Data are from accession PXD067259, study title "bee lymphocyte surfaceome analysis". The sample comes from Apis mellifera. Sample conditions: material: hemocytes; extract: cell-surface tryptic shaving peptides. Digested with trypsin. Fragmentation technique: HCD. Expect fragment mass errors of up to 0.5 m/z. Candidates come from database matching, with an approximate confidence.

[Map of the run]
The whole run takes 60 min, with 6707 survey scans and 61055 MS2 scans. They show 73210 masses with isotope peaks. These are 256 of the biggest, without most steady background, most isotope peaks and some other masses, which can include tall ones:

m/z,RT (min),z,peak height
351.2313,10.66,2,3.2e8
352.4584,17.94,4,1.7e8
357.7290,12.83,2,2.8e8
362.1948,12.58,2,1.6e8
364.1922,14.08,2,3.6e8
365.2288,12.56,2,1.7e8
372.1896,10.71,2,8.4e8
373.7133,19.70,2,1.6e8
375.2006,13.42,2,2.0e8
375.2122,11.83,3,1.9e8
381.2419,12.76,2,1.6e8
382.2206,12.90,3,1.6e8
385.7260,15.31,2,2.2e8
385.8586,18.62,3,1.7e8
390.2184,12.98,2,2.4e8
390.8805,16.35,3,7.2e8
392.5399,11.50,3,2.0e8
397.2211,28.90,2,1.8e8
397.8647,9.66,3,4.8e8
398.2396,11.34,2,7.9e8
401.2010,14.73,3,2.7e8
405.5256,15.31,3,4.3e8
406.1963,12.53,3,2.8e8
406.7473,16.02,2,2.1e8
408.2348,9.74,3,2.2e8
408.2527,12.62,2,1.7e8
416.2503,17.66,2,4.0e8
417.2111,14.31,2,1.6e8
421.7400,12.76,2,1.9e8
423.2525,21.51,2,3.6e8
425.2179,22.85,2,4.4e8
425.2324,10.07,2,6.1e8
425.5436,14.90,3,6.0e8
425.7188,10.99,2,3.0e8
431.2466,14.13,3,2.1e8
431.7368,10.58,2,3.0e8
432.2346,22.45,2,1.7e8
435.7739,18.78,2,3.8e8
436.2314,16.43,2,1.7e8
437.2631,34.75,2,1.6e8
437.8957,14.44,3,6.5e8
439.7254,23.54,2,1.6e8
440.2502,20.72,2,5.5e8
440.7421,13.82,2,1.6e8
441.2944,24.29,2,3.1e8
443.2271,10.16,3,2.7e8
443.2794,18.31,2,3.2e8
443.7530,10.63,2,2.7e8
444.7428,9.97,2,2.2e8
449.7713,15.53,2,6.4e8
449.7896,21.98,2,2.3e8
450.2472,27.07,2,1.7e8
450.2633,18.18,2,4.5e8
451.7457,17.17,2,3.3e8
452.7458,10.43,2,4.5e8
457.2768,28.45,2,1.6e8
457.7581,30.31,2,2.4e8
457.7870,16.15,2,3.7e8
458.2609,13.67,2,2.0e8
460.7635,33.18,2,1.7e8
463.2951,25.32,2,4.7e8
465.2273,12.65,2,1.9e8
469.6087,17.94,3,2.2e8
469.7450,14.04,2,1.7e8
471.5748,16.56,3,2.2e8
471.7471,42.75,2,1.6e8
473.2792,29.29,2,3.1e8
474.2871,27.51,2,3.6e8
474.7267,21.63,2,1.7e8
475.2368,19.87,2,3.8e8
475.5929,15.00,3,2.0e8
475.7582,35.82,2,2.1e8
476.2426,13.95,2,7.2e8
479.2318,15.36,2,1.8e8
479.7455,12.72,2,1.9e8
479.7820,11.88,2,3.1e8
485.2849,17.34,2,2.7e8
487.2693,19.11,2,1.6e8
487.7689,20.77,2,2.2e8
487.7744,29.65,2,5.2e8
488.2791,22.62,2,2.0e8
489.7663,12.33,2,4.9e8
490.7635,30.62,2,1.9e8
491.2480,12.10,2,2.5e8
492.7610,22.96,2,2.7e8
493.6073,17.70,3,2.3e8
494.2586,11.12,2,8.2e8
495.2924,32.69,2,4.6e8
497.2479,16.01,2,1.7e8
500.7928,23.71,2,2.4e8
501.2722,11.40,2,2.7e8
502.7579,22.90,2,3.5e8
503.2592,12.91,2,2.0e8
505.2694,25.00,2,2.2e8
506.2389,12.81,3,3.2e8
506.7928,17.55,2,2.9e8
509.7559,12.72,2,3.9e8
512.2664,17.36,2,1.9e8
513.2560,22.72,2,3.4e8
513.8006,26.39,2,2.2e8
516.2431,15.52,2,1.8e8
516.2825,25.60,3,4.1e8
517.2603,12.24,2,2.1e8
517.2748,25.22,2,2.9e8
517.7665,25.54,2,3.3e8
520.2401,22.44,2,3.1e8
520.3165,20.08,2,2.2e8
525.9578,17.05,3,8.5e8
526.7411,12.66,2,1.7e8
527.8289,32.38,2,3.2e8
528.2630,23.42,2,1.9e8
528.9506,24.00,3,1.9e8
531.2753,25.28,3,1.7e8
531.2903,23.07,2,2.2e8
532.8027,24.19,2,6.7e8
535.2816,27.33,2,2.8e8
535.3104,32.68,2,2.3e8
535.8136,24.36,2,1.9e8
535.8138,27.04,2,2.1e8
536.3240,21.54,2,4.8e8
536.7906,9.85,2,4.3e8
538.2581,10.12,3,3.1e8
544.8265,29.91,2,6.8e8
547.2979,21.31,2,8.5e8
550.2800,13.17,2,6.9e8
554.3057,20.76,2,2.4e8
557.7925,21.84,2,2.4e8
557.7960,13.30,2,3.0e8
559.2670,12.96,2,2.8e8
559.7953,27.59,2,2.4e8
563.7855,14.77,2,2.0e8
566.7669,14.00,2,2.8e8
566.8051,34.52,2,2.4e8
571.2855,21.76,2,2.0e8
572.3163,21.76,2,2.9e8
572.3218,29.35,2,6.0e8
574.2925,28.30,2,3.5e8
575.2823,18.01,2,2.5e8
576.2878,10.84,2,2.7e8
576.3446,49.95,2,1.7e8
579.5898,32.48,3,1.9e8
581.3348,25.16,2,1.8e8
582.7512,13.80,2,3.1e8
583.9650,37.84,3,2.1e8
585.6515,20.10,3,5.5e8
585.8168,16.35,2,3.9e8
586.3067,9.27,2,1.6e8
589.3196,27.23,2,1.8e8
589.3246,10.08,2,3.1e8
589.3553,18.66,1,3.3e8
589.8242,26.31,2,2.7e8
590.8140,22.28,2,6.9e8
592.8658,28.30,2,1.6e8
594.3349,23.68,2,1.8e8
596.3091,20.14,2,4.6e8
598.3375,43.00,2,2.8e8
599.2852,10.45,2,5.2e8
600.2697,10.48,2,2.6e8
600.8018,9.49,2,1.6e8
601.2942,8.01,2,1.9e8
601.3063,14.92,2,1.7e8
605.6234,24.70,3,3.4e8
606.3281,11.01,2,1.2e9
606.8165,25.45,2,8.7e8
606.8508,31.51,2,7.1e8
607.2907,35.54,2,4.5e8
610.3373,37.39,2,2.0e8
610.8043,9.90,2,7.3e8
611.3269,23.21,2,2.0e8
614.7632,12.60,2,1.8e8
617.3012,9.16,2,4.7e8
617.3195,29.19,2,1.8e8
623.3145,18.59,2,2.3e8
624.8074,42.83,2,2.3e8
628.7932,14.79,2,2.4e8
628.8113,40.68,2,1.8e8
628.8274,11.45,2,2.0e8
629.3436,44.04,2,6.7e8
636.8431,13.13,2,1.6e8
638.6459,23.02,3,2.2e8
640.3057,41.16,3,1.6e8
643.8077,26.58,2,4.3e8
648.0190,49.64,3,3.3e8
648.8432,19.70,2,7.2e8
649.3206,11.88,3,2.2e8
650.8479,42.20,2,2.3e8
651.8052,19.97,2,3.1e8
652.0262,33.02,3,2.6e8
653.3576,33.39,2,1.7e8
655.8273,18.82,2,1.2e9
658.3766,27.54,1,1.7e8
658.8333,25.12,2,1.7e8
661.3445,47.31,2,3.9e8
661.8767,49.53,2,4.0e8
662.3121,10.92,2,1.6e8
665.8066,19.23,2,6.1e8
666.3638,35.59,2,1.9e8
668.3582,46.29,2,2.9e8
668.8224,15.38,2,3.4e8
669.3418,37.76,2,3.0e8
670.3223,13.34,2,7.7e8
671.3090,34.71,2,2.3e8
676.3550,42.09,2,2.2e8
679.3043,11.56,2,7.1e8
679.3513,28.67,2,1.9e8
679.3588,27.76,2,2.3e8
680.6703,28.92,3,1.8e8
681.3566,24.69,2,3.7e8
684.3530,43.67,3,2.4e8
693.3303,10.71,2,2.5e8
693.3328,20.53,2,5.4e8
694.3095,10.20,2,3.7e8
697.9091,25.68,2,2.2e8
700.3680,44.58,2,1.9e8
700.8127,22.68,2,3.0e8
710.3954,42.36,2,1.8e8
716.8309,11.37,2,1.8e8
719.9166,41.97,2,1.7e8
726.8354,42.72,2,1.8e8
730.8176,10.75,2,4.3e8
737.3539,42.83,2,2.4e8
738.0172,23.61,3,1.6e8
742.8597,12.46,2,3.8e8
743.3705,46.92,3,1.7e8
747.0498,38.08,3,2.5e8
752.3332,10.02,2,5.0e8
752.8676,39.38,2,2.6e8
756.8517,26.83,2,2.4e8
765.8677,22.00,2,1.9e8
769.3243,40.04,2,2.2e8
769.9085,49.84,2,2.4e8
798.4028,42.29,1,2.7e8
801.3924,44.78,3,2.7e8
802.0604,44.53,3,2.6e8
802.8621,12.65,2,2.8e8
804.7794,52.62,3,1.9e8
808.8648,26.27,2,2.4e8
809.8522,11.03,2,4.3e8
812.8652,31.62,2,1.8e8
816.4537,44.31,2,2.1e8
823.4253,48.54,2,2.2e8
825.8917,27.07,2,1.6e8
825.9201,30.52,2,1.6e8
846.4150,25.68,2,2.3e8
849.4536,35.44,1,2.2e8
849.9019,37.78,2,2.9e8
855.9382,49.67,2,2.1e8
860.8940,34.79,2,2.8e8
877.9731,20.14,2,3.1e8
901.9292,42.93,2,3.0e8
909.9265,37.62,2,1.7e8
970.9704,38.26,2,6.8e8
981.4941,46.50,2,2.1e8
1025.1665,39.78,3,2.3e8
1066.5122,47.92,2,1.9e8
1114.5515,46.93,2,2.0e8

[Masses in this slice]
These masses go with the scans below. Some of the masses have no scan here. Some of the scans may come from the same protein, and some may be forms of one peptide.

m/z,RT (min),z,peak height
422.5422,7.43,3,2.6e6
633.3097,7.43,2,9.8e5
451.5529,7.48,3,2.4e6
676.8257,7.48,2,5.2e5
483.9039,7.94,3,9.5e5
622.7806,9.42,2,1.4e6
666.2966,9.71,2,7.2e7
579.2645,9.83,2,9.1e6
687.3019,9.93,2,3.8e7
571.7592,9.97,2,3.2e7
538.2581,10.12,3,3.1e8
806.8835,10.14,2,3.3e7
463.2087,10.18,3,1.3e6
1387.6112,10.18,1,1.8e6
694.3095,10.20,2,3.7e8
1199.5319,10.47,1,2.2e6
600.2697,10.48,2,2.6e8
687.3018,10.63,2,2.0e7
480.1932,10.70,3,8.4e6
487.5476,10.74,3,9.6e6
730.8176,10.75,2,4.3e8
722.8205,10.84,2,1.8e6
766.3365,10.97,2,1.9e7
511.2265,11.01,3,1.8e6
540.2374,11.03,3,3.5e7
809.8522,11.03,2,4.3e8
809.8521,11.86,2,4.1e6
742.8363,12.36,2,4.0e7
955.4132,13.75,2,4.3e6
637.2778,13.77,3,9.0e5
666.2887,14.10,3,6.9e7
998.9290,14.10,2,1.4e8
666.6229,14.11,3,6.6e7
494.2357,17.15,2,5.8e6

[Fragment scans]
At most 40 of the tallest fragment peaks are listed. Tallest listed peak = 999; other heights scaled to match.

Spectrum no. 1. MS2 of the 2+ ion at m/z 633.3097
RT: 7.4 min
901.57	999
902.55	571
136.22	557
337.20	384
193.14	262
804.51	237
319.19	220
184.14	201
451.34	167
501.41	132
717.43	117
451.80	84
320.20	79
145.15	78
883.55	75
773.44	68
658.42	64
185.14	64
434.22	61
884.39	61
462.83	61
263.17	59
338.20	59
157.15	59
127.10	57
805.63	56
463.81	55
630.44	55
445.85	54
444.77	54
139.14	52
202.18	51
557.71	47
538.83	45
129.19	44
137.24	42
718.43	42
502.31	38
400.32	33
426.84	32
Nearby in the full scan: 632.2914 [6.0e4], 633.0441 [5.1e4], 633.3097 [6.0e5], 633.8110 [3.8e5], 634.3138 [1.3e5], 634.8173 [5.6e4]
Identified fragments: y3 +RPK = 400.32 | y4 +T = 501.41 | y5 +E = 630.44 | y6 +S = 717.43 | y7 +S = 804.51 | y8 +P = 901.57 | y8 2+ = 451.34 | b2 +GS = 145.15 | b3 +G = 202.18 | y1-H2O = 129.19 | y8-H2O = 883.55 | b2-H2O = 127.10 | b3-H2O = 184.14 | a4 = 337.20 | a5 = 434.22 | imm(Y) = 136.22 | y4 isotope = 502.31 | y6 isotope = 718.43 | y7 isotope = 805.63 | y8 isotope = 902.55
Candidate: GSGYPSSETRPK
Assignment confidence: almost certain, 99%

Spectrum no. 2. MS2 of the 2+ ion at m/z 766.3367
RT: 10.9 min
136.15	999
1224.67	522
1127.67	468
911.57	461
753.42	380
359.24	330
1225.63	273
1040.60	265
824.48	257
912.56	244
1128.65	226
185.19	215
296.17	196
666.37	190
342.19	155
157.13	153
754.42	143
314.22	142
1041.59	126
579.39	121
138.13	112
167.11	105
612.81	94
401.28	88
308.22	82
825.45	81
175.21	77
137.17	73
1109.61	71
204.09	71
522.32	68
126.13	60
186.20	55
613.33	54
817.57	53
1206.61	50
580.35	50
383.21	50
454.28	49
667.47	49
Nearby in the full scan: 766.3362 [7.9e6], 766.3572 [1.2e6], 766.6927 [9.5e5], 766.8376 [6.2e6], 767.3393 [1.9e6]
Identified fragments: y1 +R = 175.21 | y3 +PS = 359.24 | y4 +Y = 522.32 | y5 +G = 579.39 | y6 +S = 666.37 | y7 +S = 753.42 | y8 +A = 824.48 | y9 +S = 911.57 | y10 +E = 1040.60 | y11 +S = 1127.67 | y12 +P = 1224.67 | y12 2+ = 612.81 | b3 +SGY = 308.22 | y1-H2O = 157.13 | y3-NH3 = 342.19 | y11-H2O = 1109.61 | y12-H2O = 1206.61 | imm(Y) = 136.15 | y5 isotope = 580.35 | y6 isotope = 667.47 | y7 isotope = 754.42 | y8 isotope = 825.45 | y9 isotope = 912.56 | y10 isotope = 1041.59 | y11 isotope = 1128.65 | y12 isotope = 1225.63
Candidate: SGYPSESASSGYPSR
Assignment confidence: almost certain, 99%

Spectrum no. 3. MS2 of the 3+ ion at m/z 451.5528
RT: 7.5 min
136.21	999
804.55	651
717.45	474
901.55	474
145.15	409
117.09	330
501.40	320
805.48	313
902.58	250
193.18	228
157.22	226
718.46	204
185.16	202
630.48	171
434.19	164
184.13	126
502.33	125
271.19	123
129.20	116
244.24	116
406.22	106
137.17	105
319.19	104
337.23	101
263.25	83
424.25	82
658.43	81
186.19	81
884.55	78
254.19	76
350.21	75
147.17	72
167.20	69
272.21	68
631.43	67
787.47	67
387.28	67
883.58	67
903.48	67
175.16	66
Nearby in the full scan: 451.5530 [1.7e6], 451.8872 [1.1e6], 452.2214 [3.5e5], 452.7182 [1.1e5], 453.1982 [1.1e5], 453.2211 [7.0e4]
Relative to scan 1, this peptide measures about 87.03 Da heavier. The peaks in common include that scan's y4, y5, y6, y7 and y8.
Identified fragments: y1 +K = 147.17 | y2 +P = 244.24 | y4 +TR = 501.40 | y5 +E = 630.48 | y6 +S = 717.45 | y7 +S = 804.55 | y8 +P = 901.55 | b2 +SG = 145.15 | y1-H2O = 129.20 | y7-NH3 = 787.47 | y8-H2O = 883.58 | y8-NH3 = 884.55 | b4-H2O = 271.19 | b5-H2O = 434.19 | a2 = 117.09 | a5 = 424.25 | imm(Y) = 136.21 | y4 isotope = 502.33 | y5 isotope = 631.43 | y6 isotope = 718.46 | y7 isotope = 805.48 | y8 isotope = 902.58
Candidate: SGSGYPSSETRPK
Assignment confidence: almost certain, 99%

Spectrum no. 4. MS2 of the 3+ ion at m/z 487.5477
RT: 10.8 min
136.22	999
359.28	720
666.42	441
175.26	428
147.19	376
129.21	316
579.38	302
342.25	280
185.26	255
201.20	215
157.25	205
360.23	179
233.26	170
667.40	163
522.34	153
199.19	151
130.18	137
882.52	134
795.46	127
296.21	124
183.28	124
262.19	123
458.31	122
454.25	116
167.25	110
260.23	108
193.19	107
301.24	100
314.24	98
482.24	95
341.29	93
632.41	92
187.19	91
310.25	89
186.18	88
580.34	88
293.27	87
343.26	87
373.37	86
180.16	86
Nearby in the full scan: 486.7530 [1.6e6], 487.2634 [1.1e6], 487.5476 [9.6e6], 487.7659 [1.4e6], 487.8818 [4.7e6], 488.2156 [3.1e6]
Identified fragments: y1 +R = 175.26 | y3 +PS = 359.28 | y3 2+ = 180.16 | y4 +Y = 522.34 | b5 = 482.24 | y3-H2O = 341.29 | y3-NH3 = 342.25 | b4-H2O = 301.24 | a2 = 147.19 | y1-H2O or b2-H2O = 157.25 | b3 or y2 = 262.19 | y5 or b6 = 579.38 | y6 or b7 = 666.42 | y7 or b8 = 795.46 | y8 or b9 = 882.52 | imm(Y) = 136.22 | y3 isotope = 360.23
Candidate: SSSGYPSESGYPSR
Assignment confidence: almost certain, 99%

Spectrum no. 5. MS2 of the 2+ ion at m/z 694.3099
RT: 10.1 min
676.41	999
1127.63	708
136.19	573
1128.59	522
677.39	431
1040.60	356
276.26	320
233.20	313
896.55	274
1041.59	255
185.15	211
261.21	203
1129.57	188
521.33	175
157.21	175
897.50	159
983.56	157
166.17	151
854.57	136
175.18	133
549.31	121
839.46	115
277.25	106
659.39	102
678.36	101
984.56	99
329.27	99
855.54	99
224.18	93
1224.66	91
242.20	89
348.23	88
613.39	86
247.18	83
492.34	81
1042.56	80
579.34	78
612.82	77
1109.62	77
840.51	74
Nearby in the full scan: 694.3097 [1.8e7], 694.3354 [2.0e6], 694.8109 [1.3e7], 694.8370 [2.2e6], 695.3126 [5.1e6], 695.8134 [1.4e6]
Identified fragments: y1 +R = 175.18 | y2 +T = 276.26 | y5 +SSE = 579.34 | y6 +P = 676.41 | y7 +Y = 839.46 | y8 +G = 896.55 | y9 +S = 983.56 | y10 +G = 1040.60 | y11 +S = 1127.63 | y12 +P = 1224.66 | y12 2+ = 612.82 | b2 +YP = 261.21 | b3 +S = 348.23 | b6 +GSG = 549.31 | y1-H2O = 157.21 | y6-NH3 = 659.39 | y11-H2O = 1109.62 | a2 = 233.20 | y4 or b5 = 492.34 | y6 isotope = 677.39 | y7 isotope = 840.51 | y8 isotope = 897.50 | y9 isotope = 984.56 | y10 isotope = 1041.59 | y11 isotope = 1128.59
Candidate: YPSGSGYPSSETR
Assignment confidence: almost certain, 99%

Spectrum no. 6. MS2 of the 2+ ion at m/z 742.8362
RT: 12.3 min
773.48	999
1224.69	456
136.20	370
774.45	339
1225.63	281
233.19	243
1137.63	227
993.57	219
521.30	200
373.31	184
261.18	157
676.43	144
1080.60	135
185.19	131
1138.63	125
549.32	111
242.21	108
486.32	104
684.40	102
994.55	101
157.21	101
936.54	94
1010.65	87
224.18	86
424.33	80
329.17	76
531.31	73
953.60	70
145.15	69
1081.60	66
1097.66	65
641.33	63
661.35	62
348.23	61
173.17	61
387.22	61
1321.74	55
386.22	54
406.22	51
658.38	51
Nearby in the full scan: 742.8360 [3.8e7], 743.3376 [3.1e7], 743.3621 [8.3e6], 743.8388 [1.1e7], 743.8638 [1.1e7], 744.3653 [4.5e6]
Against scan 5, this peptide measures about 97.05 Da heavier. Recurring here: scan 5's b2, b3 and b6. Moved by the same mass: scan 5's y2 to 373.31 (y3 here), y5 to 676.43 (y6 here), y6 to 773.48 (y7 here), y7 to 936.54 (y8 here), y8 to 993.57 (y9 here).
Identified fragments: y3 +TRP = 373.31 | y6 +SSE = 676.43 | y7 +P = 773.48 | y8 +Y = 936.54 | y9 +G = 993.57 | y10 +S = 1080.60 | y11 +G = 1137.63 | y12 +S = 1224.69 | y13 +P = 1321.74 | y13 2+ = 661.35 | b2 +YP = 261.18 | b3 +S = 348.23 | b6 +GSG = 549.32 | y6-H2O = 658.38 | b4-H2O = 387.22 | b6-H2O = 531.31 | a2 = 233.19 | a6 = 521.30 | a7 = 684.40 | y7 isotope = 774.45 | y9 isotope = 994.55 | y10 isotope = 1081.60 | y11 isotope = 1138.63 | y12 isotope = 1225.63
Candidate: YPSGSGYPSSETRP
Assignment confidence: almost certain, 99%

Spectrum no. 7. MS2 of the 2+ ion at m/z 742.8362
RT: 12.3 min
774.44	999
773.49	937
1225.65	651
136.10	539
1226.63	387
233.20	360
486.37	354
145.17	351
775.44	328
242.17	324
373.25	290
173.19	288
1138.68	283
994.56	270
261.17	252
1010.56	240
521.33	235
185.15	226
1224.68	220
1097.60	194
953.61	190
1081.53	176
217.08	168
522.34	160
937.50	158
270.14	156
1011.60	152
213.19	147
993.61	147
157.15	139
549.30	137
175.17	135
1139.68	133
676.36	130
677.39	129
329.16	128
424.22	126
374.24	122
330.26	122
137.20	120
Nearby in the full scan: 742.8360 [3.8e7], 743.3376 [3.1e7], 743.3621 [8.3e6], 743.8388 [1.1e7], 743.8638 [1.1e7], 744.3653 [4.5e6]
Same precursor as scan 6 and at about the same time. Shared peaks include scan 6's b2, b6, y3, y6, y7, y9 and y12.
Identified fragments: y3 +TRP = 373.25 | y6 +SSE = 676.36 | y7 +P = 773.49 | y9 +GY = 993.61 | y12 +SGS = 1224.68 | b2 +YP = 261.17 | b6 = 549.30 | a2 = 233.20 | a6 = 521.33
Candidate: YPSGSGYPSSETRP
Assignment confidence: highly likely, 90%

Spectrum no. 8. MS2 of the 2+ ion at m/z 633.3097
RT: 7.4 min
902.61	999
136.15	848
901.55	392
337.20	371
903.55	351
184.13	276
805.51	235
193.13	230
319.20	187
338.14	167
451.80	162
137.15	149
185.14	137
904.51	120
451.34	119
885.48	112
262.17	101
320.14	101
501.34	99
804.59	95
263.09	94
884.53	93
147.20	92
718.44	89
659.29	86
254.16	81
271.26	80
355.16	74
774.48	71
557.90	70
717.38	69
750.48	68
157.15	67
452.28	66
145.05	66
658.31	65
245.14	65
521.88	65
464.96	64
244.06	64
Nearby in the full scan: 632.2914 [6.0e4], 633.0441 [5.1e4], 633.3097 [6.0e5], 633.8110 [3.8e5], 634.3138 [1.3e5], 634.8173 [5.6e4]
The same precursor as scan 1 and at about the same time. Shared peaks include scan 1's b2, y4, y6, y7, y8 and y8 2+.
Identified fragments: y1 +K = 147.20 | y2 +P = 244.06 | y4 +TR = 501.34 | y6 +SE = 717.38 | y7 +S = 804.59 | y8 +P = 901.55 | y8 2+ = 451.34 | b2 +GS = 145.05 | y8-NH3 = 884.53 | b3-H2O = 184.13 | a4 = 337.20 | imm(Y) = 136.15
Candidate: GSGYPSSETRPK
Assignment confidence: almost certain, 99%

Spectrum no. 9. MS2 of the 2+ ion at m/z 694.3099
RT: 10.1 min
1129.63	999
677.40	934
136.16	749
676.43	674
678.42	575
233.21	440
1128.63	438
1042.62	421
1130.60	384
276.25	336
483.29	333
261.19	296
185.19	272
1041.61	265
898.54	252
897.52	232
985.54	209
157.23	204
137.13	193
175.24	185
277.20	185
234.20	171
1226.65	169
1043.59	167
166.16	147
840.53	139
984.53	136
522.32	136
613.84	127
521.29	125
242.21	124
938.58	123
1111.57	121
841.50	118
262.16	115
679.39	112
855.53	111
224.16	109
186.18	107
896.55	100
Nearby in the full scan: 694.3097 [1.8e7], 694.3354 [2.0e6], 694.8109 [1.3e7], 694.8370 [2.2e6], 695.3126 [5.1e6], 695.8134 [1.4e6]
The same precursor as scan 5 and at about the same time. Shared peaks include scan 5's b2, y1, y2 and y6.
Identified fragments: y1 +R = 175.24 | y2 +T = 276.25 | y6 = 676.43 | b2 +YP = 261.19 | y1-H2O = 157.23 | a2 = 233.21 | y8 or b9 = 896.55
Candidate: YPSGSGYPSSETR
Assignment confidence: more likely than not, 75%

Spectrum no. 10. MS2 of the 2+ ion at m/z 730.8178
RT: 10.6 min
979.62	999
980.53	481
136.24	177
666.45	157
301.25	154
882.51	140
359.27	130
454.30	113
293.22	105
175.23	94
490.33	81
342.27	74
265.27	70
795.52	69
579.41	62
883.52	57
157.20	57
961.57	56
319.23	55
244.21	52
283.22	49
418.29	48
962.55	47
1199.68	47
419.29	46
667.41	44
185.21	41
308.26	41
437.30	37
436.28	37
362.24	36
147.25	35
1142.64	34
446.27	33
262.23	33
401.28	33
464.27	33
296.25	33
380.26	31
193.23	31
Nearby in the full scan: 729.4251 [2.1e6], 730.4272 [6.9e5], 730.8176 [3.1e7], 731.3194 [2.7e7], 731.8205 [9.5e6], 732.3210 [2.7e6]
Identified fragments: y3 +PSR = 359.27 | y9 = 979.62 | y9 2+ = 490.33 | y10 +Y = 1142.64 | b4 = 319.23 | y3-NH3 = 342.27 | y9-H2O = 961.57 | b2-H2O = 157.20 | b4-H2O = 301.25 | b5-H2O = 464.27 | a2 = 147.25 | a5 = 454.30 | b2 or y1 = 175.23 | y6 or b7 = 666.45 | y8 or b9 = 882.51 | imm(Y) = 136.24 | y9 isotope = 980.53
Candidate: SSSGYPSESGYPSR
Assignment confidence: almost certain, 99%

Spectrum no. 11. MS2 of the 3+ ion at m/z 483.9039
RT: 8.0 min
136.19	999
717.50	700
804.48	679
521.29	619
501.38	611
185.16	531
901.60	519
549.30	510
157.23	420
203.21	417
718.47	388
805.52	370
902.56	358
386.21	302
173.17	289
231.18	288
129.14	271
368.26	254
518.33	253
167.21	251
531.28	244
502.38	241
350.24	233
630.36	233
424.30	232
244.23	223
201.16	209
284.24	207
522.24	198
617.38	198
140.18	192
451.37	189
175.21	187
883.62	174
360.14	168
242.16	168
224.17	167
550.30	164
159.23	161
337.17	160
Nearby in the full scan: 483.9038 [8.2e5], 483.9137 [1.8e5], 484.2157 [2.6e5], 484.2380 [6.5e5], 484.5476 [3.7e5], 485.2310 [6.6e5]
Compared with scan 3, this peptide measures about 97.05 Da heavier. The peaks in common include scan 3's y2, y4, y5, y6, y7 and y8. Moved by the same mass: scan 3's b2 to 242.16 (b3 here).
Identified fragments: y2 +PK = 244.23 | y4 +TR = 501.38 | y5 +E = 630.36 | y6 +S = 717.50 | y7 +S = 804.48 | y8 +P = 901.60 | y8 2+ = 451.37 | b2 +PS = 185.16 | b3 +G = 242.16 | b5 +SG = 386.21 | b6 +Y = 549.30 | y1-H2O = 129.14 | b2-H2O = 167.21 | b3-H2O = 224.17 | b5-H2O = 368.26 | b6-H2O = 531.28 | a2 = 157.23 | imm(Y) = 136.19 | y4 isotope = 502.38 | b6 isotope = 550.30 | y6 isotope = 718.47 | y7 isotope = 805.52 | y8 isotope = 902.56
Candidate: PSGSGYPSSETRPK
Assignment confidence: almost certain, 99%

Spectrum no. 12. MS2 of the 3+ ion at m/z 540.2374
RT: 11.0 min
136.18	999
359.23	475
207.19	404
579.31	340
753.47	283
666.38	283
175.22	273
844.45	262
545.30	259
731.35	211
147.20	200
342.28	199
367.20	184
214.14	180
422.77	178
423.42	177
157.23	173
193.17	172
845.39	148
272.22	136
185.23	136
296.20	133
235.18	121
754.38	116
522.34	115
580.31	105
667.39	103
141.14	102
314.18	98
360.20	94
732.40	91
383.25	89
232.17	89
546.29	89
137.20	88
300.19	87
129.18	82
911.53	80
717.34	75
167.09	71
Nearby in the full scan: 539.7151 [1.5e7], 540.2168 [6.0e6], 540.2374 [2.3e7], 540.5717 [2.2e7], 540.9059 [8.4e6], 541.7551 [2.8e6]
Relative to scan 2, this peptide measures about 87.03 Da heavier. The peaks in common include scan 2's y1, y3, y4, y6, y7 and y9.
Identified fragments: y1 +R = 175.22 | y3 +PS = 359.23 | y4 +Y = 522.34 | y6 +SG = 666.38 | y7 +S = 753.47 | y9 +SA = 911.53 | b3 +SSG = 232.17 | y3-NH3 = 342.28 | b3-H2O = 214.14 | a2 = 147.20 | a4 = 367.20 | y5 or b6 = 579.31 | imm(Y) = 136.18 | y3 isotope = 360.20 | y6 isotope = 667.39 | y7 isotope = 754.38
Candidate: SSGYPSESASSGYPSR
Assignment confidence: almost certain, 99%

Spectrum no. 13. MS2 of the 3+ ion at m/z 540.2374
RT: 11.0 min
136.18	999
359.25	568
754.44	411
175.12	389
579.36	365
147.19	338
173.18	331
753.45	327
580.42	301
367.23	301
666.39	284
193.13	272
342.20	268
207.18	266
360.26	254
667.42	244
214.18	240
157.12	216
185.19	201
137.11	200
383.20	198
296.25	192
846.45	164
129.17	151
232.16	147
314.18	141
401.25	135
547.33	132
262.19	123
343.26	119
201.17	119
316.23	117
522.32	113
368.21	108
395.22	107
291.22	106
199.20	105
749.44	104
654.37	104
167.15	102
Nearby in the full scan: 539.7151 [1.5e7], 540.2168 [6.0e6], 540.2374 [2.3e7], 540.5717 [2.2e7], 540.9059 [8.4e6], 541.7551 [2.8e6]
Same precursor as scan 12 and at about the same time. Shared peaks include that scan's b3, y3, y4, y6 and y7.
Identified fragments: y2 +SR = 262.19 | y3 +P = 359.25 | y4 +Y = 522.32 | y5 +G = 579.36 | y6 +S = 666.39 | y7 +S = 753.45 | b3 +SSG = 232.16 | b4 +Y = 395.22 | y3-NH3 = 342.20 | b3-H2O = 214.18 | a2 = 147.19 | a4 = 367.23 | b2-H2O or y1-H2O = 157.12 | b2 or y1 = 175.12 | imm(Y) = 136.18
Candidate: SSGYPSESASSGYPSR
Assignment confidence: almost certain, 99%

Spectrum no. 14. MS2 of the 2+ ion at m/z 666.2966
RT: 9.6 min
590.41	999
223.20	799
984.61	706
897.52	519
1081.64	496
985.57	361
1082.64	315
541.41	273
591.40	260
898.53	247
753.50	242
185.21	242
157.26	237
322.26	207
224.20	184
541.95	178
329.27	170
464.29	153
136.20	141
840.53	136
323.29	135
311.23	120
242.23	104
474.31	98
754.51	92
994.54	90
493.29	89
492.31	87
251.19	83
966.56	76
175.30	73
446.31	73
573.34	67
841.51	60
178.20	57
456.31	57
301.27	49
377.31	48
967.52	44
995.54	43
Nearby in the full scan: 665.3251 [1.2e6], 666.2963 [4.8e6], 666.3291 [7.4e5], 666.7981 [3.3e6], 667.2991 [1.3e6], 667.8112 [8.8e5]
Identified fragments: y1 +R = 175.30 | y5 = 493.29 | y6 +P = 590.41 | y7 +Y = 753.50 | y7 2+ = 377.31 | y8 +S = 840.53 | y9 +G = 897.52 | y10 +S = 984.61 | y11 +P = 1081.64 | y11 2+ = 541.41 | b2 +SY = 251.19 | b5 +PSG = 492.31 | y1-H2O = 157.26 | y3-H2O = 301.27 | y6-NH3 = 573.34 | y10-H2O = 966.56 | b5-H2O = 474.31 | a2 = 223.20 | a5 = 464.29 | imm(Y) = 136.20 | y6 isotope = 591.40 | y7 isotope = 754.51 | y8 isotope = 841.51 | y9 isotope = 898.53 | y10 isotope = 985.57 | y11 isotope = 1082.64
Candidate: SYPSGSYPSSGSR
Assignment confidence: almost certain, 99%

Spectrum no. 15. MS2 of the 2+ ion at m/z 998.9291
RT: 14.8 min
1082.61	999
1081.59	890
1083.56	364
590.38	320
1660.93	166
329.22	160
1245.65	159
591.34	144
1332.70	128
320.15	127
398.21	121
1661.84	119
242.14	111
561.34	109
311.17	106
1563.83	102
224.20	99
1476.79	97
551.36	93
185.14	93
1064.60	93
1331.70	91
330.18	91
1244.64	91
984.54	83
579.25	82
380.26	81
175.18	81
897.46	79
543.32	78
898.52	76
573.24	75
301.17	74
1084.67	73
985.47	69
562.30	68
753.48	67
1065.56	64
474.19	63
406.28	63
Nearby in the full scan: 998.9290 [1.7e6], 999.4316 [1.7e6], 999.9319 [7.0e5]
Against scan 14, the neutral mass is about 665.26 Da heavier. Shared peaks include scan 14's y6, y9, y10 and y11.
Identified fragments: y4 = 406.28 | y6 +PS = 590.38 | y9 +GSY = 897.46 | y10 +S = 984.54 | y11 +P = 1081.59 | y12 +Y = 1244.64 | y13 +S = 1331.70 | b6 = 579.25 | y3-H2O = 301.17 | y6-NH3 = 573.24 | y11-NH3 = 1064.60 | b3-H2O = 320.15 | b6-H2O = 561.34 | b11-H2O = 1082.61 | a6 = 551.36 | a15 = 1476.79 | a16 = 1563.83 | b2 or y1 = 175.18 | y6 isotope = 591.34 | y11-NH3 isotope = 1065.56 | b11-H2O isotope = 1083.56
Candidate: SSYPSGSSYPSGSYPSSGSR
Assignment confidence: almost certain, 99%

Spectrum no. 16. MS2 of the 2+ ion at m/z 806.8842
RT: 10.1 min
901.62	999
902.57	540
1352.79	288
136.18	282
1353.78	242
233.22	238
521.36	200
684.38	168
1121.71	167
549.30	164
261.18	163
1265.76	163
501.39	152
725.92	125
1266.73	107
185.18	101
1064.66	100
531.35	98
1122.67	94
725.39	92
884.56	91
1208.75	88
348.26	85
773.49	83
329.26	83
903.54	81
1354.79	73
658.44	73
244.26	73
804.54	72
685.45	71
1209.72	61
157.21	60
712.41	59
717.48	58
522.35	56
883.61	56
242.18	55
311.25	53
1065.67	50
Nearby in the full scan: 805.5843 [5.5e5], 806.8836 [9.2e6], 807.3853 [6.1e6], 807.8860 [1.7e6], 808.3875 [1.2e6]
Against scan 6, the neutral mass is about 128.10 Da heavier. Recurring here: scan 6's b2, b3 and b6. Moved by the same mass: scan 6's y3 to 501.39 (y4 here), y6 to 804.54 (y7 here), y7 to 901.62 (y8 here), y8 to 1064.66 (y9 here), y9 to 1121.71 (y10 here).
Identified fragments: y2 +PK = 244.26 | y4 +TR = 501.39 | y6 +SE = 717.48 | y7 +S = 804.54 | y8 +P = 901.62 | y9 +Y = 1064.66 | y10 +G = 1121.71 | y11 +S = 1208.75 | y12 +G = 1265.76 | y13 +S = 1352.79 | b2 +YP = 261.18 | b3 +S = 348.26 | b6 +GSG = 549.30 | b7 +Y = 712.41 | y8-H2O = 883.61 | y8-NH3 = 884.56 | b6-H2O = 531.35 | a2 = 233.22 | a6 = 521.36 | a7 = 684.38 | y8 isotope = 902.57 | y9 isotope = 1065.67 | y10 isotope = 1122.67 | y11 isotope = 1209.72 | y12 isotope = 1266.73 | y13 isotope = 1353.78
Candidate: YPSGSGYPSSETRPK
Assignment confidence: almost certain, 99%

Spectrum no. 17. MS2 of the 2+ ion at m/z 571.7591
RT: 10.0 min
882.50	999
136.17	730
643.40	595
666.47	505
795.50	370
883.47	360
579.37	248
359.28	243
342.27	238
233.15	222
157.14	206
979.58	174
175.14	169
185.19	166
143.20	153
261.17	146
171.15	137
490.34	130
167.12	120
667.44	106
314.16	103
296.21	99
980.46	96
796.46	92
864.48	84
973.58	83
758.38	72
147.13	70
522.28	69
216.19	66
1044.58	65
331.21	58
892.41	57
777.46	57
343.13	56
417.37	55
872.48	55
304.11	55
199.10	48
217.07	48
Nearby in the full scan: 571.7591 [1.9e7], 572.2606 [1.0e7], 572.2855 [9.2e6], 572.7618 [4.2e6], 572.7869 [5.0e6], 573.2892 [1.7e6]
Compared with scan 10, the neutral mass is about 318.12 Da lighter. Recurring here: that scan's y3, y9 and y9 2+.
Identified fragments: y1 +R = 175.14 | y3 +PS = 359.28 | y4 +Y = 522.28 | y5 +G = 579.37 | y6 +S = 666.47 | y7 +E = 795.50 | y8 +S = 882.50 | y9 +P = 979.58 | y9 2+ = 490.34 | b2 +YP = 261.17 | y1-H2O = 157.14 | y3-NH3 = 342.27 | y7-H2O = 777.46 | y8-H2O = 864.48 | b3-NH3 = 331.21 | a2 = 233.15 | y6 isotope = 667.44 | y7 isotope = 796.46 | y8 isotope = 883.47 | y9 isotope = 980.46
Candidate: YPSESGYPSR
Assignment confidence: almost certain, 99%

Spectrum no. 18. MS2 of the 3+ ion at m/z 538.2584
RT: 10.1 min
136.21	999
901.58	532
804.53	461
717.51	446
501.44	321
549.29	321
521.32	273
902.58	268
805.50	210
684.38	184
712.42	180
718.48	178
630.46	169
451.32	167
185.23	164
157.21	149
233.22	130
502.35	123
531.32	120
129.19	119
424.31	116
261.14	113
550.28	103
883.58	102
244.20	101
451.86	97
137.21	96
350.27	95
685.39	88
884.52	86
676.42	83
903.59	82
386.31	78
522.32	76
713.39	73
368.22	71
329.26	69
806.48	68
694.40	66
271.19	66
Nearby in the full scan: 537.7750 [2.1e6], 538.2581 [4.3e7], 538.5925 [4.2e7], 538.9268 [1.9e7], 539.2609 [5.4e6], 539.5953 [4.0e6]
Same neutral mass as scan 16, in a different charge state and at about the same time. Shared peaks include scan 16's b2, b6, b7, y2, y4, y6, y7 and y8.
Identified fragments: y2 +PK = 244.20 | y4 +TR = 501.44 | y5 +E = 630.46 | y6 +S = 717.51 | y7 +S = 804.53 | y8 +P = 901.58 | y8 2+ = 451.32 | b2 +YP = 261.14 | b6 = 549.29 | b7 +Y = 712.42 | y1-H2O = 129.19 | y8-H2O = 883.58 | b6-H2O = 531.32 | b7-H2O = 694.40 | b13-H2O 2+ = 676.42 | a2 = 233.22 | a6 = 521.32 | imm(Y) = 136.21 | y4 isotope = 502.35 | b6 isotope = 550.28 | b7 isotope = 713.39 | y6 isotope = 718.48 | y7 isotope = 805.50 | y8 isotope = 902.58
Candidate: YPSGSGYPSSETRPK
Assignment confidence: almost certain, 99%

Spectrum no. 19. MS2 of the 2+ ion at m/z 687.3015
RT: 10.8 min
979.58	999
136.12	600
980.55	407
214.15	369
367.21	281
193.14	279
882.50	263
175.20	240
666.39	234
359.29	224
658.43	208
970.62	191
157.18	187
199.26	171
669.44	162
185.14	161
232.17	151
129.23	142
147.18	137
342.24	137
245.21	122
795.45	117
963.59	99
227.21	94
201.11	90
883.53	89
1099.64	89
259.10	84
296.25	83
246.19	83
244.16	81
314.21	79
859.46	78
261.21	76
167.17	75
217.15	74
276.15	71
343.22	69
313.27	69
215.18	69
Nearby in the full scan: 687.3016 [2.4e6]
Against scan 10, the neutral mass is about 87.03 Da lighter. Recurring here: scan 10's y3 and y9. Moved by the same mass: scan 10's b4 to 232.17 (b3 here).
Identified fragments: y3 +PSR = 359.29 | y6 +SGY = 666.39 | y7 +E = 795.45 | y8 +S = 882.50 | y9 +P = 979.58 | b3 +SSG = 232.17 | y2-H2O = 244.16 | y2-NH3 = 245.21 | y3-NH3 = 342.24 | b3-H2O = 214.15 | a2 = 147.18 | a4 = 367.21 | b2-H2O or y1-H2O = 157.18 | b2 or y1 = 175.20 | imm(Y) = 136.12 | y8 isotope = 883.53 | y9 isotope = 980.55
Candidate: SSGYPSESGYPSR
Assignment confidence: almost certain, 99%

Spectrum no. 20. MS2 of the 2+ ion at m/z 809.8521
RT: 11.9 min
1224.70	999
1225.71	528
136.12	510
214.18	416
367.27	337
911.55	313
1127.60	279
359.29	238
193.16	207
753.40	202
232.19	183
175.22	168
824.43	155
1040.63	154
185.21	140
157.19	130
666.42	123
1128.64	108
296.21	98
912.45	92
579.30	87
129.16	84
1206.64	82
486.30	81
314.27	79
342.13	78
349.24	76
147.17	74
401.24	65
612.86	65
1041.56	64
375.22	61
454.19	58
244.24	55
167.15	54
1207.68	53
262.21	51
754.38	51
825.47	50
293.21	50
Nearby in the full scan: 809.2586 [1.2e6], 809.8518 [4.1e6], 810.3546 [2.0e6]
The same neutral mass as scan 12, at another charge. The peaks in common include that scan's b3, y3, y6, y7 and y9.
Identified fragments: y2 +SR = 262.21 | y3 +P = 359.29 | y6 +SGY = 666.42 | y7 +S = 753.40 | y8 +A = 824.43 | y9 +S = 911.55 | y10 +E = 1040.63 | y11 +S = 1127.60 | y12 +P = 1224.70 | y12 2+ = 612.86 | b3 +SSG = 232.19 | y2-H2O = 244.24 | y3-NH3 = 342.13 | y12-H2O = 1206.64 | b3-H2O = 214.18 | a2 = 147.17 | a4 = 367.27 | b2-H2O or y1-H2O = 157.19 | y1 or b2 = 175.22 | b6 or y5 = 579.30 | imm(Y) = 136.12 | y7 isotope = 754.38 | y8 isotope = 825.47 | y9 isotope = 912.45 | y10 isotope = 1041.56 | y11 isotope = 1128.64 | y12 isotope = 1225.71
Candidate: SSGYPSESASSGYPSR
Assignment confidence: almost certain, 99%

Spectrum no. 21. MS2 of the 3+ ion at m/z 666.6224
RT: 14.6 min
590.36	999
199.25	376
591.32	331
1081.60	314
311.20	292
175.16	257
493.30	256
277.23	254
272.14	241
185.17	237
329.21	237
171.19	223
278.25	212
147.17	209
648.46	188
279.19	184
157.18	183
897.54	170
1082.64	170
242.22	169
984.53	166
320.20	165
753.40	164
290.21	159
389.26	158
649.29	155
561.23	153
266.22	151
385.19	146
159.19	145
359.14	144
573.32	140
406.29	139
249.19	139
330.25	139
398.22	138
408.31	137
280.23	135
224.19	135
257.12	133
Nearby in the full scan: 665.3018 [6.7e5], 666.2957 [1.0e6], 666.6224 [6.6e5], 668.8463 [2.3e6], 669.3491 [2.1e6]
Identified fragments: y4 = 406.29 | y5 +S = 493.30 | y6 +P = 590.36 | y9 +GSY = 897.54 | y10 +S = 984.53 | y11 +P = 1081.60 | b6 2+ = 290.21 | y4-NH3 = 389.26 | y6-NH3 = 573.32 | b3-H2O = 320.20 | b6-H2O = 561.23 | a2 = 147.17 | b2-H2O or y1-H2O = 157.18 | y1 or b2 = 175.16 | y7 or b8 = 753.40 | y6 isotope = 591.32 | y11 isotope = 1082.64
Candidate: SSYPSGSSYPSGSYPSSGSR as its M+1 isotope
Assignment confidence: highly likely, 90%

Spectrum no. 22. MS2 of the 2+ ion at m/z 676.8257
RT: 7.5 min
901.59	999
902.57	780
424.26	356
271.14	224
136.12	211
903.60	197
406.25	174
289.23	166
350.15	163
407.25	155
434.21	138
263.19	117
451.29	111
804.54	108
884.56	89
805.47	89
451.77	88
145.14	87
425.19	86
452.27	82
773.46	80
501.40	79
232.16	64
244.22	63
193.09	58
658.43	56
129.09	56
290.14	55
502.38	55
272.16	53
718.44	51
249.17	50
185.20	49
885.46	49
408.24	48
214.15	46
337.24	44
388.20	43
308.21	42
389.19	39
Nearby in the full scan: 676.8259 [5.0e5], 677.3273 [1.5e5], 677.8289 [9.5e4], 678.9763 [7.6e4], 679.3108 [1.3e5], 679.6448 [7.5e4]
The same neutral mass as scan 3, at another charge and at about the same time. Shared peaks include that scan's b2, y2, y4, y7 and y8.
Identified fragments: y2 +PK = 244.22 | y4 +TR = 501.40 | y7 +SSE = 804.54 | y8 +P = 901.59 | y8 2+ = 451.29 | b2 +SG = 145.14 | b3 +S = 232.16 | b4 +G = 289.23 | b5 +Y = 452.27 | y1-H2O = 129.09 | y8-NH3 = 884.56 | b3-H2O = 214.15 | b4-H2O = 271.14 | b5-H2O = 434.21 | a5 = 424.26 | imm(Y) = 136.12 | y8-NH3 isotope = 885.46
Candidate: SGSGYPSSETRPK
Assignment confidence: almost certain, 99%

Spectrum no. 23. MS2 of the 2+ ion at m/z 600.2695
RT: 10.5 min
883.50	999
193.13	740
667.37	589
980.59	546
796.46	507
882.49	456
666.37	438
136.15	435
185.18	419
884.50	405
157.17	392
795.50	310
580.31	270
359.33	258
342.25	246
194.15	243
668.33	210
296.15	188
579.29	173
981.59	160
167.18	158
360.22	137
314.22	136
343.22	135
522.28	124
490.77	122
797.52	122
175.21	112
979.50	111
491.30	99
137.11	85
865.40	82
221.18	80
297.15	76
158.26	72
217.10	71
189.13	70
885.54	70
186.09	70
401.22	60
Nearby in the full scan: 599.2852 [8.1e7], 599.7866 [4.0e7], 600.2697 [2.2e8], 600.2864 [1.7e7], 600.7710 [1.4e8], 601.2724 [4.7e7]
Relative to scan 17, this peptide measures about 57.02 Da heavier. Shared peaks include that scan's y1, y3, y4, y5, y6, y7, y8 and y9.
Identified fragments: y1 +R = 175.21 | y3 +PS = 359.33 | y4 +Y = 522.28 | y5 +G = 579.29 | y6 +S = 666.37 | y7 +E = 795.50 | y8 +S = 882.49 | y9 +P = 979.50 | b2 +GY = 221.18 | y1-H2O = 157.17 | y3-NH3 = 342.25 | y8-NH3 = 865.40 | a2 = 193.13 | imm(Y) = 136.15
Candidate: GYPSESGYPSR
Assignment confidence: almost certain, 99%

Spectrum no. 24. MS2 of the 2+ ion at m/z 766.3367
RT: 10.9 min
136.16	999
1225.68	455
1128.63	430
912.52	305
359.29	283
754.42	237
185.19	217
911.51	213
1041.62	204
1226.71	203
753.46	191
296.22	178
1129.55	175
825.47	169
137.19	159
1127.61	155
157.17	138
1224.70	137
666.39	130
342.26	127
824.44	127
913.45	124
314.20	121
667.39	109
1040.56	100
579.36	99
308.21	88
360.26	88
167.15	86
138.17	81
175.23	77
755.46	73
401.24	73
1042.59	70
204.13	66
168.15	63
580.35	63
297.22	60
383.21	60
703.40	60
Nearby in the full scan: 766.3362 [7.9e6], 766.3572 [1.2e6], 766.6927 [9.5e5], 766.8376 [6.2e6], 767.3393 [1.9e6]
The same precursor as scan 2 and at about the same time. Shared peaks include scan 2's y5, y6, y7, y8, y9, y10, y11 and y12.
Identified fragments: y1 +R = 175.23 | y3 +PS = 359.29 | y5 +GY = 579.36 | y6 +S = 666.39 | y7 +S = 753.46 | y8 +A = 824.44 | y9 +S = 911.51 | y10 +E = 1040.56 | y11 +S = 1127.61 | y12 +P = 1224.70 | b3 +SGY = 308.21 | y1-H2O = 157.17 | y3-NH3 = 342.26 | imm(Y) = 136.16 | y3 isotope = 360.26
Candidate: SGYPSESASSGYPSR
Assignment confidence: almost certain, 99%

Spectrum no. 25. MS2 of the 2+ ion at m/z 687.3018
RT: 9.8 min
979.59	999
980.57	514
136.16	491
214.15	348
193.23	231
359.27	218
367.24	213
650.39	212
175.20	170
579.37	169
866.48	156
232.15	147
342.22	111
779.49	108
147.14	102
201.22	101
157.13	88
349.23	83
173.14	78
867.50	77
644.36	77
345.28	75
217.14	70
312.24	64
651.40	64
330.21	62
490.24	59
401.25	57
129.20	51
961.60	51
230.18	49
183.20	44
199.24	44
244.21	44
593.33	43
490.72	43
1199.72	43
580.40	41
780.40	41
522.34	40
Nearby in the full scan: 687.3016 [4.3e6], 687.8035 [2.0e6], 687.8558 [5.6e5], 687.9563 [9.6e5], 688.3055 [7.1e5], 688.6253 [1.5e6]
The same precursor as scan 19. Recurring here: scan 19's b3, y3 and y9.
Identified fragments: y3 +PSR = 359.27 | y4 +Y = 522.34 | y5 +G = 579.37 | y9 = 979.59 | y9 2+ = 490.24 | b3 +SSG = 232.15 | y2-H2O = 244.21 | y3-NH3 = 342.22 | y9-H2O = 961.60 | b3-H2O = 214.15 | a2 = 147.14 | a4 = 367.24 | b2-H2O or y1-H2O = 157.13 | y1 or b2 = 175.20 | imm(Y) = 136.16 | y5 isotope = 580.40 | y9 isotope = 980.57
Candidate: SSGYPSESGYPSR
Assignment confidence: almost certain, 99%

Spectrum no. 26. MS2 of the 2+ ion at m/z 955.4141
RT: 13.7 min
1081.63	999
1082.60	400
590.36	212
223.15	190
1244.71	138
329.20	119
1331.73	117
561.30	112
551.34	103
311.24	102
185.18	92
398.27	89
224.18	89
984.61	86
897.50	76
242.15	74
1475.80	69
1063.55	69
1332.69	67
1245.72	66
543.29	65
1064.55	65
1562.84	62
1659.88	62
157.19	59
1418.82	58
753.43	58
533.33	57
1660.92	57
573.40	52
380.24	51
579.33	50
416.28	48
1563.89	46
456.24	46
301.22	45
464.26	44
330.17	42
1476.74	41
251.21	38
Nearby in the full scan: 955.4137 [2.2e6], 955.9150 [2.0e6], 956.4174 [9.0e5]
Relative to scan 15, this peptide measures about 87.03 Da lighter. The peaks in common include that scan's y6, y9, y10, y11, y12 and y13.
Identified fragments: y6 = 590.36 | y7 +Y = 753.43 | y9 +GS = 897.50 | y10 +S = 984.61 | y11 +P = 1081.63 | y12 +Y = 1244.71 | y13 +S = 1331.73 | y14 +S = 1418.82 | y15 +G = 1475.80 | y16 +S = 1562.84 | y17 +P = 1659.88 | b2 +SY = 251.21 | b6 = 579.33 | y1-H2O = 157.19 | y3-H2O = 301.22 | y6-NH3 = 573.40 | y11-H2O = 1063.55 | b6-H2O = 561.30 | a2 = 223.15 | a5 = 464.26 | a6 = 551.34 | y11 isotope = 1082.60 | y12 isotope = 1245.72 | y13 isotope = 1332.69 | y17 isotope = 1660.92
Candidate: SYPSGSSYPSGSYPSSGSR
Assignment confidence: almost certain, 99%

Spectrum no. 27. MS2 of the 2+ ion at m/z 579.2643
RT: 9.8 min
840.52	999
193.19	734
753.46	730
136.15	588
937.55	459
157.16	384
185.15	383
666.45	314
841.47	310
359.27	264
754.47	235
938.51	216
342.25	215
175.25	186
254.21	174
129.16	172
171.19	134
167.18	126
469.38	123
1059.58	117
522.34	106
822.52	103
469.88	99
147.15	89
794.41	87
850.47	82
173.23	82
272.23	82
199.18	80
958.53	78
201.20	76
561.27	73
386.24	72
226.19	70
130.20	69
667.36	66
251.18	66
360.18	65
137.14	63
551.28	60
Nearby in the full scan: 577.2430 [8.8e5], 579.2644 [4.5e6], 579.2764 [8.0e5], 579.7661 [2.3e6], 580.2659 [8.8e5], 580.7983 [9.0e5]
Identified fragments: y1 +R = 175.25 | y3 +PS = 359.27 | y4 +Y = 522.34 | y6 +SG = 666.45 | y7 +S = 753.46 | y8 +S = 840.52 | y9 +P = 937.55 | y9 2+ = 469.38 | y1-H2O = 157.16 | y3-NH3 = 342.25 | y8-H2O = 822.52 | a2 = 193.19 | imm(Y) = 136.15 | y3 isotope = 360.18 | y6 isotope = 667.36 | y7 isotope = 754.47 | y8 isotope = 841.47 | y9 isotope = 938.51
Candidate: GYPSSSGYPSR
Assignment confidence: almost certain, 99%

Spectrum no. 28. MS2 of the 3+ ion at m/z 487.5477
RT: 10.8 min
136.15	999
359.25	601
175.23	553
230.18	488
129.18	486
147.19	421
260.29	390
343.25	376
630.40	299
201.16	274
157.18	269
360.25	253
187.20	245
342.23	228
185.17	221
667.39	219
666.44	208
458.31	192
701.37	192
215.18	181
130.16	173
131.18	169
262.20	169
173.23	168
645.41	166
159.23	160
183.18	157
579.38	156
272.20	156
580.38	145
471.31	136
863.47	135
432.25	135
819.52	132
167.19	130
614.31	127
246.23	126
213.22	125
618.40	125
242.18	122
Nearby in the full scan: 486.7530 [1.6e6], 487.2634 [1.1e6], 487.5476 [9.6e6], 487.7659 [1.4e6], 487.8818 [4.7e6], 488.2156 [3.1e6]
Relative to scan 23, the neutral mass is about 261.10 Da heavier. Recurring here: scan 23's y1, y3 and y6.
Identified fragments: y1 +R = 175.23 | y3 +PS = 359.25 | y6 +SGY = 666.44 | y3-NH3 = 342.23 | a2 = 147.19 | b2-H2O or y1-H2O = 157.18 | y2 or b3 = 262.20 | y5 or b6 = 579.38 | imm(Y) = 136.15
Candidate: SSSGYPSESGYPSR
Assignment confidence: highly likely, 90%

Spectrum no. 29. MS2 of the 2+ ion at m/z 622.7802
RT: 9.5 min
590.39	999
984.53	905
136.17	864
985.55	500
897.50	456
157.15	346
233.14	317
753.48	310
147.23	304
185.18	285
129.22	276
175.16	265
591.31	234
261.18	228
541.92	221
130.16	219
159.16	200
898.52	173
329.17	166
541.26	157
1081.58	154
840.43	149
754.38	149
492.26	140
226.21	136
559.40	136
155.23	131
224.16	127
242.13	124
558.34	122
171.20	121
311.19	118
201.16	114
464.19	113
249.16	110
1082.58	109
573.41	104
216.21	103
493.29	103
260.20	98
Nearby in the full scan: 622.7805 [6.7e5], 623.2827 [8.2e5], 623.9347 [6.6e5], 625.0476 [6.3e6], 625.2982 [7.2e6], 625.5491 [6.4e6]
Against scan 14, this peptide measures about 87.03 Da lighter. Shared peaks include that scan's y5, y6, y7, y8, y9, y10, y11 and y11 2+.
Identified fragments: y1 +R = 175.16 | y5 = 493.29 | y6 +P = 590.39 | y7 +Y = 753.48 | y8 +S = 840.43 | y9 +G = 897.50 | y10 +S = 984.53 | y11 +P = 1081.58 | y11 2+ = 541.26 | b2 +YP = 261.18 | b5 +SGS = 492.26 | y1-H2O = 157.15 | y6-NH3 = 573.41 | a2 = 233.14 | y6 isotope = 591.31 | y7 isotope = 754.38 | y9 isotope = 898.52 | y10 isotope = 985.55 | y11 isotope = 1082.58
Candidate: YPSGSYPSSGSR
Assignment confidence: almost certain, 99%

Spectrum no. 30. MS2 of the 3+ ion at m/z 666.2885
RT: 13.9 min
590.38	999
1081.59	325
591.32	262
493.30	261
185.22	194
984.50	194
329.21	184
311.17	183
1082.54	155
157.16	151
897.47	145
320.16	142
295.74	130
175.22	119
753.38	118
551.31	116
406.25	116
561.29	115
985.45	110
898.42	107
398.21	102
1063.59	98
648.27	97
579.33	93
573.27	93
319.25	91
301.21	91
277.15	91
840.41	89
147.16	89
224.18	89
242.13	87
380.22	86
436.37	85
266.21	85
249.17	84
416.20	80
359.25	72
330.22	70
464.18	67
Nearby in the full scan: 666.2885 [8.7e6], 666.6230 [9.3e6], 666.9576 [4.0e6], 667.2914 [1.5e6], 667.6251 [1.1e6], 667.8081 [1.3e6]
The same neutral mass as scan 15, at another charge. Shared peaks include scan 15's b6, y4, y6, y9, y10 and y11.
Identified fragments: y1 +R = 175.22 | y3 +GS = 319.25 | y4 +S = 406.25 | y5 +S = 493.30 | y6 +P = 590.38 | y6 2+ = 295.74 | y8 +SY = 840.41 | y9 +G = 897.47 | y10 +S = 984.50 | y11 +P = 1081.59 | b6 = 579.33 | y3-H2O = 301.21 | y11-H2O = 1063.59 | b3-H2O = 320.16 | b6-H2O = 561.29 | b7-H2O = 648.27 | a2 = 147.16 | b2-H2O or y1-H2O = 157.16 | y7 or b8 = 753.38 | y6 isotope = 591.32 | y10 isotope = 985.45
Candidate: SSYPSGSSYPSGSYPSSGSR
Assignment confidence: almost certain, 99%

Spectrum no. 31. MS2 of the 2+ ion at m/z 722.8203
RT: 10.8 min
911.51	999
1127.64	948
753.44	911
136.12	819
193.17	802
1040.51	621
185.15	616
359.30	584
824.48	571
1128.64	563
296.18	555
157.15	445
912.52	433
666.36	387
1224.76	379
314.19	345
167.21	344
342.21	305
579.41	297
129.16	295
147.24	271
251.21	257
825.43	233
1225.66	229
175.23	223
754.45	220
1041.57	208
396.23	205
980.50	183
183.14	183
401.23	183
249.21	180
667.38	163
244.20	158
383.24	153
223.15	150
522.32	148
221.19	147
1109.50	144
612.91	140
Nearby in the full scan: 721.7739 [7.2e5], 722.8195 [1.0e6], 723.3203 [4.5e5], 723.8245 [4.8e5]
Against scan 2, this peptide measures about 87.03 Da lighter. Shared peaks include that scan's y6, y7, y8, y9, y10, y11, y12 and y12 2+. Shifted by that mass: that scan's b3 to 221.19 (b2 here).
Identified fragments: y1 +R = 175.23 | y3 +PS = 359.30 | y4 +Y = 522.32 | y5 +G = 579.41 | y6 +S = 666.36 | y7 +S = 753.44 | y8 +A = 824.48 | y9 +S = 911.51 | y10 +E = 1040.51 | y11 +S = 1127.64 | y12 +P = 1224.76 | y12 2+ = 612.91 | b2 +GY = 221.19 | y1-H2O = 157.15 | y2-H2O = 244.20 | y3-NH3 = 342.21 | y11-H2O = 1109.50 | a2 = 193.17 | imm(Y) = 136.12 | y6 isotope = 667.38 | y7 isotope = 754.45 | y8 isotope = 825.43 | y9 isotope = 912.52 | y10 isotope = 1041.57 | y11 isotope = 1128.64 | y12 isotope = 1225.66
Candidate: GYPSESASSGYPSR
Assignment confidence: almost certain, 99%

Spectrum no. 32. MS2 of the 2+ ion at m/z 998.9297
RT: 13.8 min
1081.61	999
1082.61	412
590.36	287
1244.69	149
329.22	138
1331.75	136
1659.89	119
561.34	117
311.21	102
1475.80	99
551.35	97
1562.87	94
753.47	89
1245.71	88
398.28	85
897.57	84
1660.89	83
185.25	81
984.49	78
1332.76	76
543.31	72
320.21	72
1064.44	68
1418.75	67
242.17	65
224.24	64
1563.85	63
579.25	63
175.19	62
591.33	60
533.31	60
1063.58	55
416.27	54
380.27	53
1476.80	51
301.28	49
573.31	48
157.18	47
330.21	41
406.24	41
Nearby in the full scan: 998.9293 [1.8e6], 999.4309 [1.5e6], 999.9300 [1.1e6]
The same neutral mass as scan 30, in a different charge state and at about the same time. The peaks in common include that scan's b6, y4, y6, y9, y10 and y11.
Identified fragments: y4 = 406.24 | y6 +PS = 590.36 | y9 +GSY = 897.57 | y10 +S = 984.49 | y11 +P = 1081.61 | y13 +SY = 1331.75 | y14 +S = 1418.75 | y15 +G = 1475.80 | y16 +S = 1562.87 | y17 +P = 1659.89 | b6 = 579.25 | y3-H2O = 301.28 | y6-NH3 = 573.31 | y11-H2O = 1063.58 | b2-H2O = 157.18 | b3-H2O = 320.21 | b6-H2O = 561.34 | a6 = 551.35 | b8 or y7 = 753.47 | y12 or b13 = 1244.69 | y6 isotope = 591.33 | y11 isotope = 1082.61 | y13 isotope = 1332.76 | y17 isotope = 1660.89
Candidate: SSYPSGSSYPSGSYPSSGSR
Assignment confidence: almost certain, 99%

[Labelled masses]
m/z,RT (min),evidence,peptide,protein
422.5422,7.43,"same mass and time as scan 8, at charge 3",GSGYPSSETRPK,Collagen alpha-1(IV) chain isoform X1 (A0A7M7G9D4)
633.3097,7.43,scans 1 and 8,GSGYPSSETRPK,Collagen alpha-1(IV) chain isoform X1 (A0A7M7G9D4)
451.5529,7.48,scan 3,SGSGYPSSETRPK,Collagen alpha-1(IV) chain isoform X1 (A0A7M7G9D4)
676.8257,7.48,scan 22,SGSGYPSSETRPK,Collagen alpha-1(IV) chain isoform X1 (A0A7M7G9D4)
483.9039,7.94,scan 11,PSGSGYPSSETRPK,Collagen alpha-1(IV) chain isoform X1 (A0A7M7G9D4)
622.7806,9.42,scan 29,YPSGSYPSSGSR,Collagen alpha-1(IV) chain isoform X1 (A0A7M7G9D4)
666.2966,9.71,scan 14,SYPSGSYPSSGSR,Collagen alpha-1(IV) chain isoform X1 (A0A7M7G9D4)
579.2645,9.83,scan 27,GYPSSSGYPSR,Collagen alpha-1(IV) chain isoform X1 (A0A7M7G9D4)
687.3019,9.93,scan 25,SSGYPSESGYPSR,Collagen alpha-1(IV) chain isoform X1 (A0A7M7G9D4)
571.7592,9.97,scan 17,YPSESGYPSR,Collagen alpha-1(IV) chain isoform X1 (A0A7M7G9D4)
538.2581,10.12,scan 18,YPSGSGYPSSETRPK,Collagen alpha-1(IV) chain isoform X1 (A0A7M7G9D4)
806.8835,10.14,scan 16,YPSGSGYPSSETRPK,Collagen alpha-1(IV) chain isoform X1 (A0A7M7G9D4)
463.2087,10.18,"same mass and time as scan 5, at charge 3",YPSGSGYPSSETR,Collagen alpha-1(IV) chain isoform X1 (A0A7M7G9D4)
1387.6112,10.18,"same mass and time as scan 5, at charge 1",YPSGSGYPSSETR,Collagen alpha-1(IV) chain isoform X1 (A0A7M7G9D4)
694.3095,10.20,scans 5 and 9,YPSGSGYPSSETR,Collagen alpha-1(IV) chain isoform X1 (A0A7M7G9D4)
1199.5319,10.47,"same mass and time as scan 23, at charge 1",GYPSESGYPSR,Collagen alpha-1(IV) chain isoform X1 (A0A7M7G9D4)
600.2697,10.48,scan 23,GYPSESGYPSR,Collagen alpha-1(IV) chain isoform X1 (A0A7M7G9D4)
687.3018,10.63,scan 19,SSGYPSESGYPSR,Collagen alpha-1(IV) chain isoform X1 (A0A7M7G9D4)
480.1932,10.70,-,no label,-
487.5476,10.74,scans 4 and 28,SSSGYPSESGYPSR,Collagen alpha-1(IV) chain isoform X1 (A0A7M7G9D4)
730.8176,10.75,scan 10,SSSGYPSESGYPSR,Collagen alpha-1(IV) chain isoform X1 (A0A7M7G9D4)
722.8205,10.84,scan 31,GYPSESASSGYPSR,Collagen alpha-1(IV) chain isoform X1 (A0A7M7G9D4)
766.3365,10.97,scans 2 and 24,SGYPSESASSGYPSR,Collagen alpha-1(IV) chain isoform X1 (A0A7M7G9D4)
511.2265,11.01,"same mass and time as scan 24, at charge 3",SGYPSESASSGYPSR,Collagen alpha-1(IV) chain isoform X1 (A0A7M7G9D4)
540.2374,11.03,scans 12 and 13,SSGYPSESASSGYPSR,Collagen alpha-1(IV) chain isoform X1 (A0A7M7G9D4)
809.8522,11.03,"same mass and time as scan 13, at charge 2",SSGYPSESASSGYPSR,Collagen alpha-1(IV) chain isoform X1 (A0A7M7G9D4)
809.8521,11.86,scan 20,SSGYPSESASSGYPSR,Collagen alpha-1(IV) chain isoform X1 (A0A7M7G9D4)
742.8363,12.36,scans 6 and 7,YPSGSGYPSSETRP,Collagen alpha-1(IV) chain isoform X1 (A0A7M7G9D4)
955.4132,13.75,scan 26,SYPSGSSYPSGSYPSSGSR,Collagen alpha-1(IV) chain isoform X1 (A0A7M7G9D4)
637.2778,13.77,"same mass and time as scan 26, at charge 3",SYPSGSSYPSGSYPSSGSR,Collagen alpha-1(IV) chain isoform X1 (A0A7M7G9D4)
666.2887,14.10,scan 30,SSYPSGSSYPSGSYPSSGSR,Collagen alpha-1(IV) chain isoform X1 (A0A7M7G9D4)
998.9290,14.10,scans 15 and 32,SSYPSGSSYPSGSYPSSGSR,Collagen alpha-1(IV) chain isoform X1 (A0A7M7G9D4)
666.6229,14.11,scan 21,SSYPSGSSYPSGSYPSSGSR as its M+1 isotope,Collagen alpha-1(IV) chain isoform X1 (A0A7M7G9D4)
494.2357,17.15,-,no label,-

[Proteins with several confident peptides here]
- Scans 1, 2, 3, 4, 5, 6, 7, 8, 10, 11, 12, 13, 14, 15, 16, 17, 18, 19, 20, 21, 22, 23, 24, 25, 26, 27, 28, 29, 30, 31 and 32: 18 peptides of Collagen alpha-1(IV) chain isoform X1 (LOC725926, A0A7M7G9D4). These scans cover residues 145-159, 188-214 and 242-275 of its 444 residues. Scan 9 may belong here too.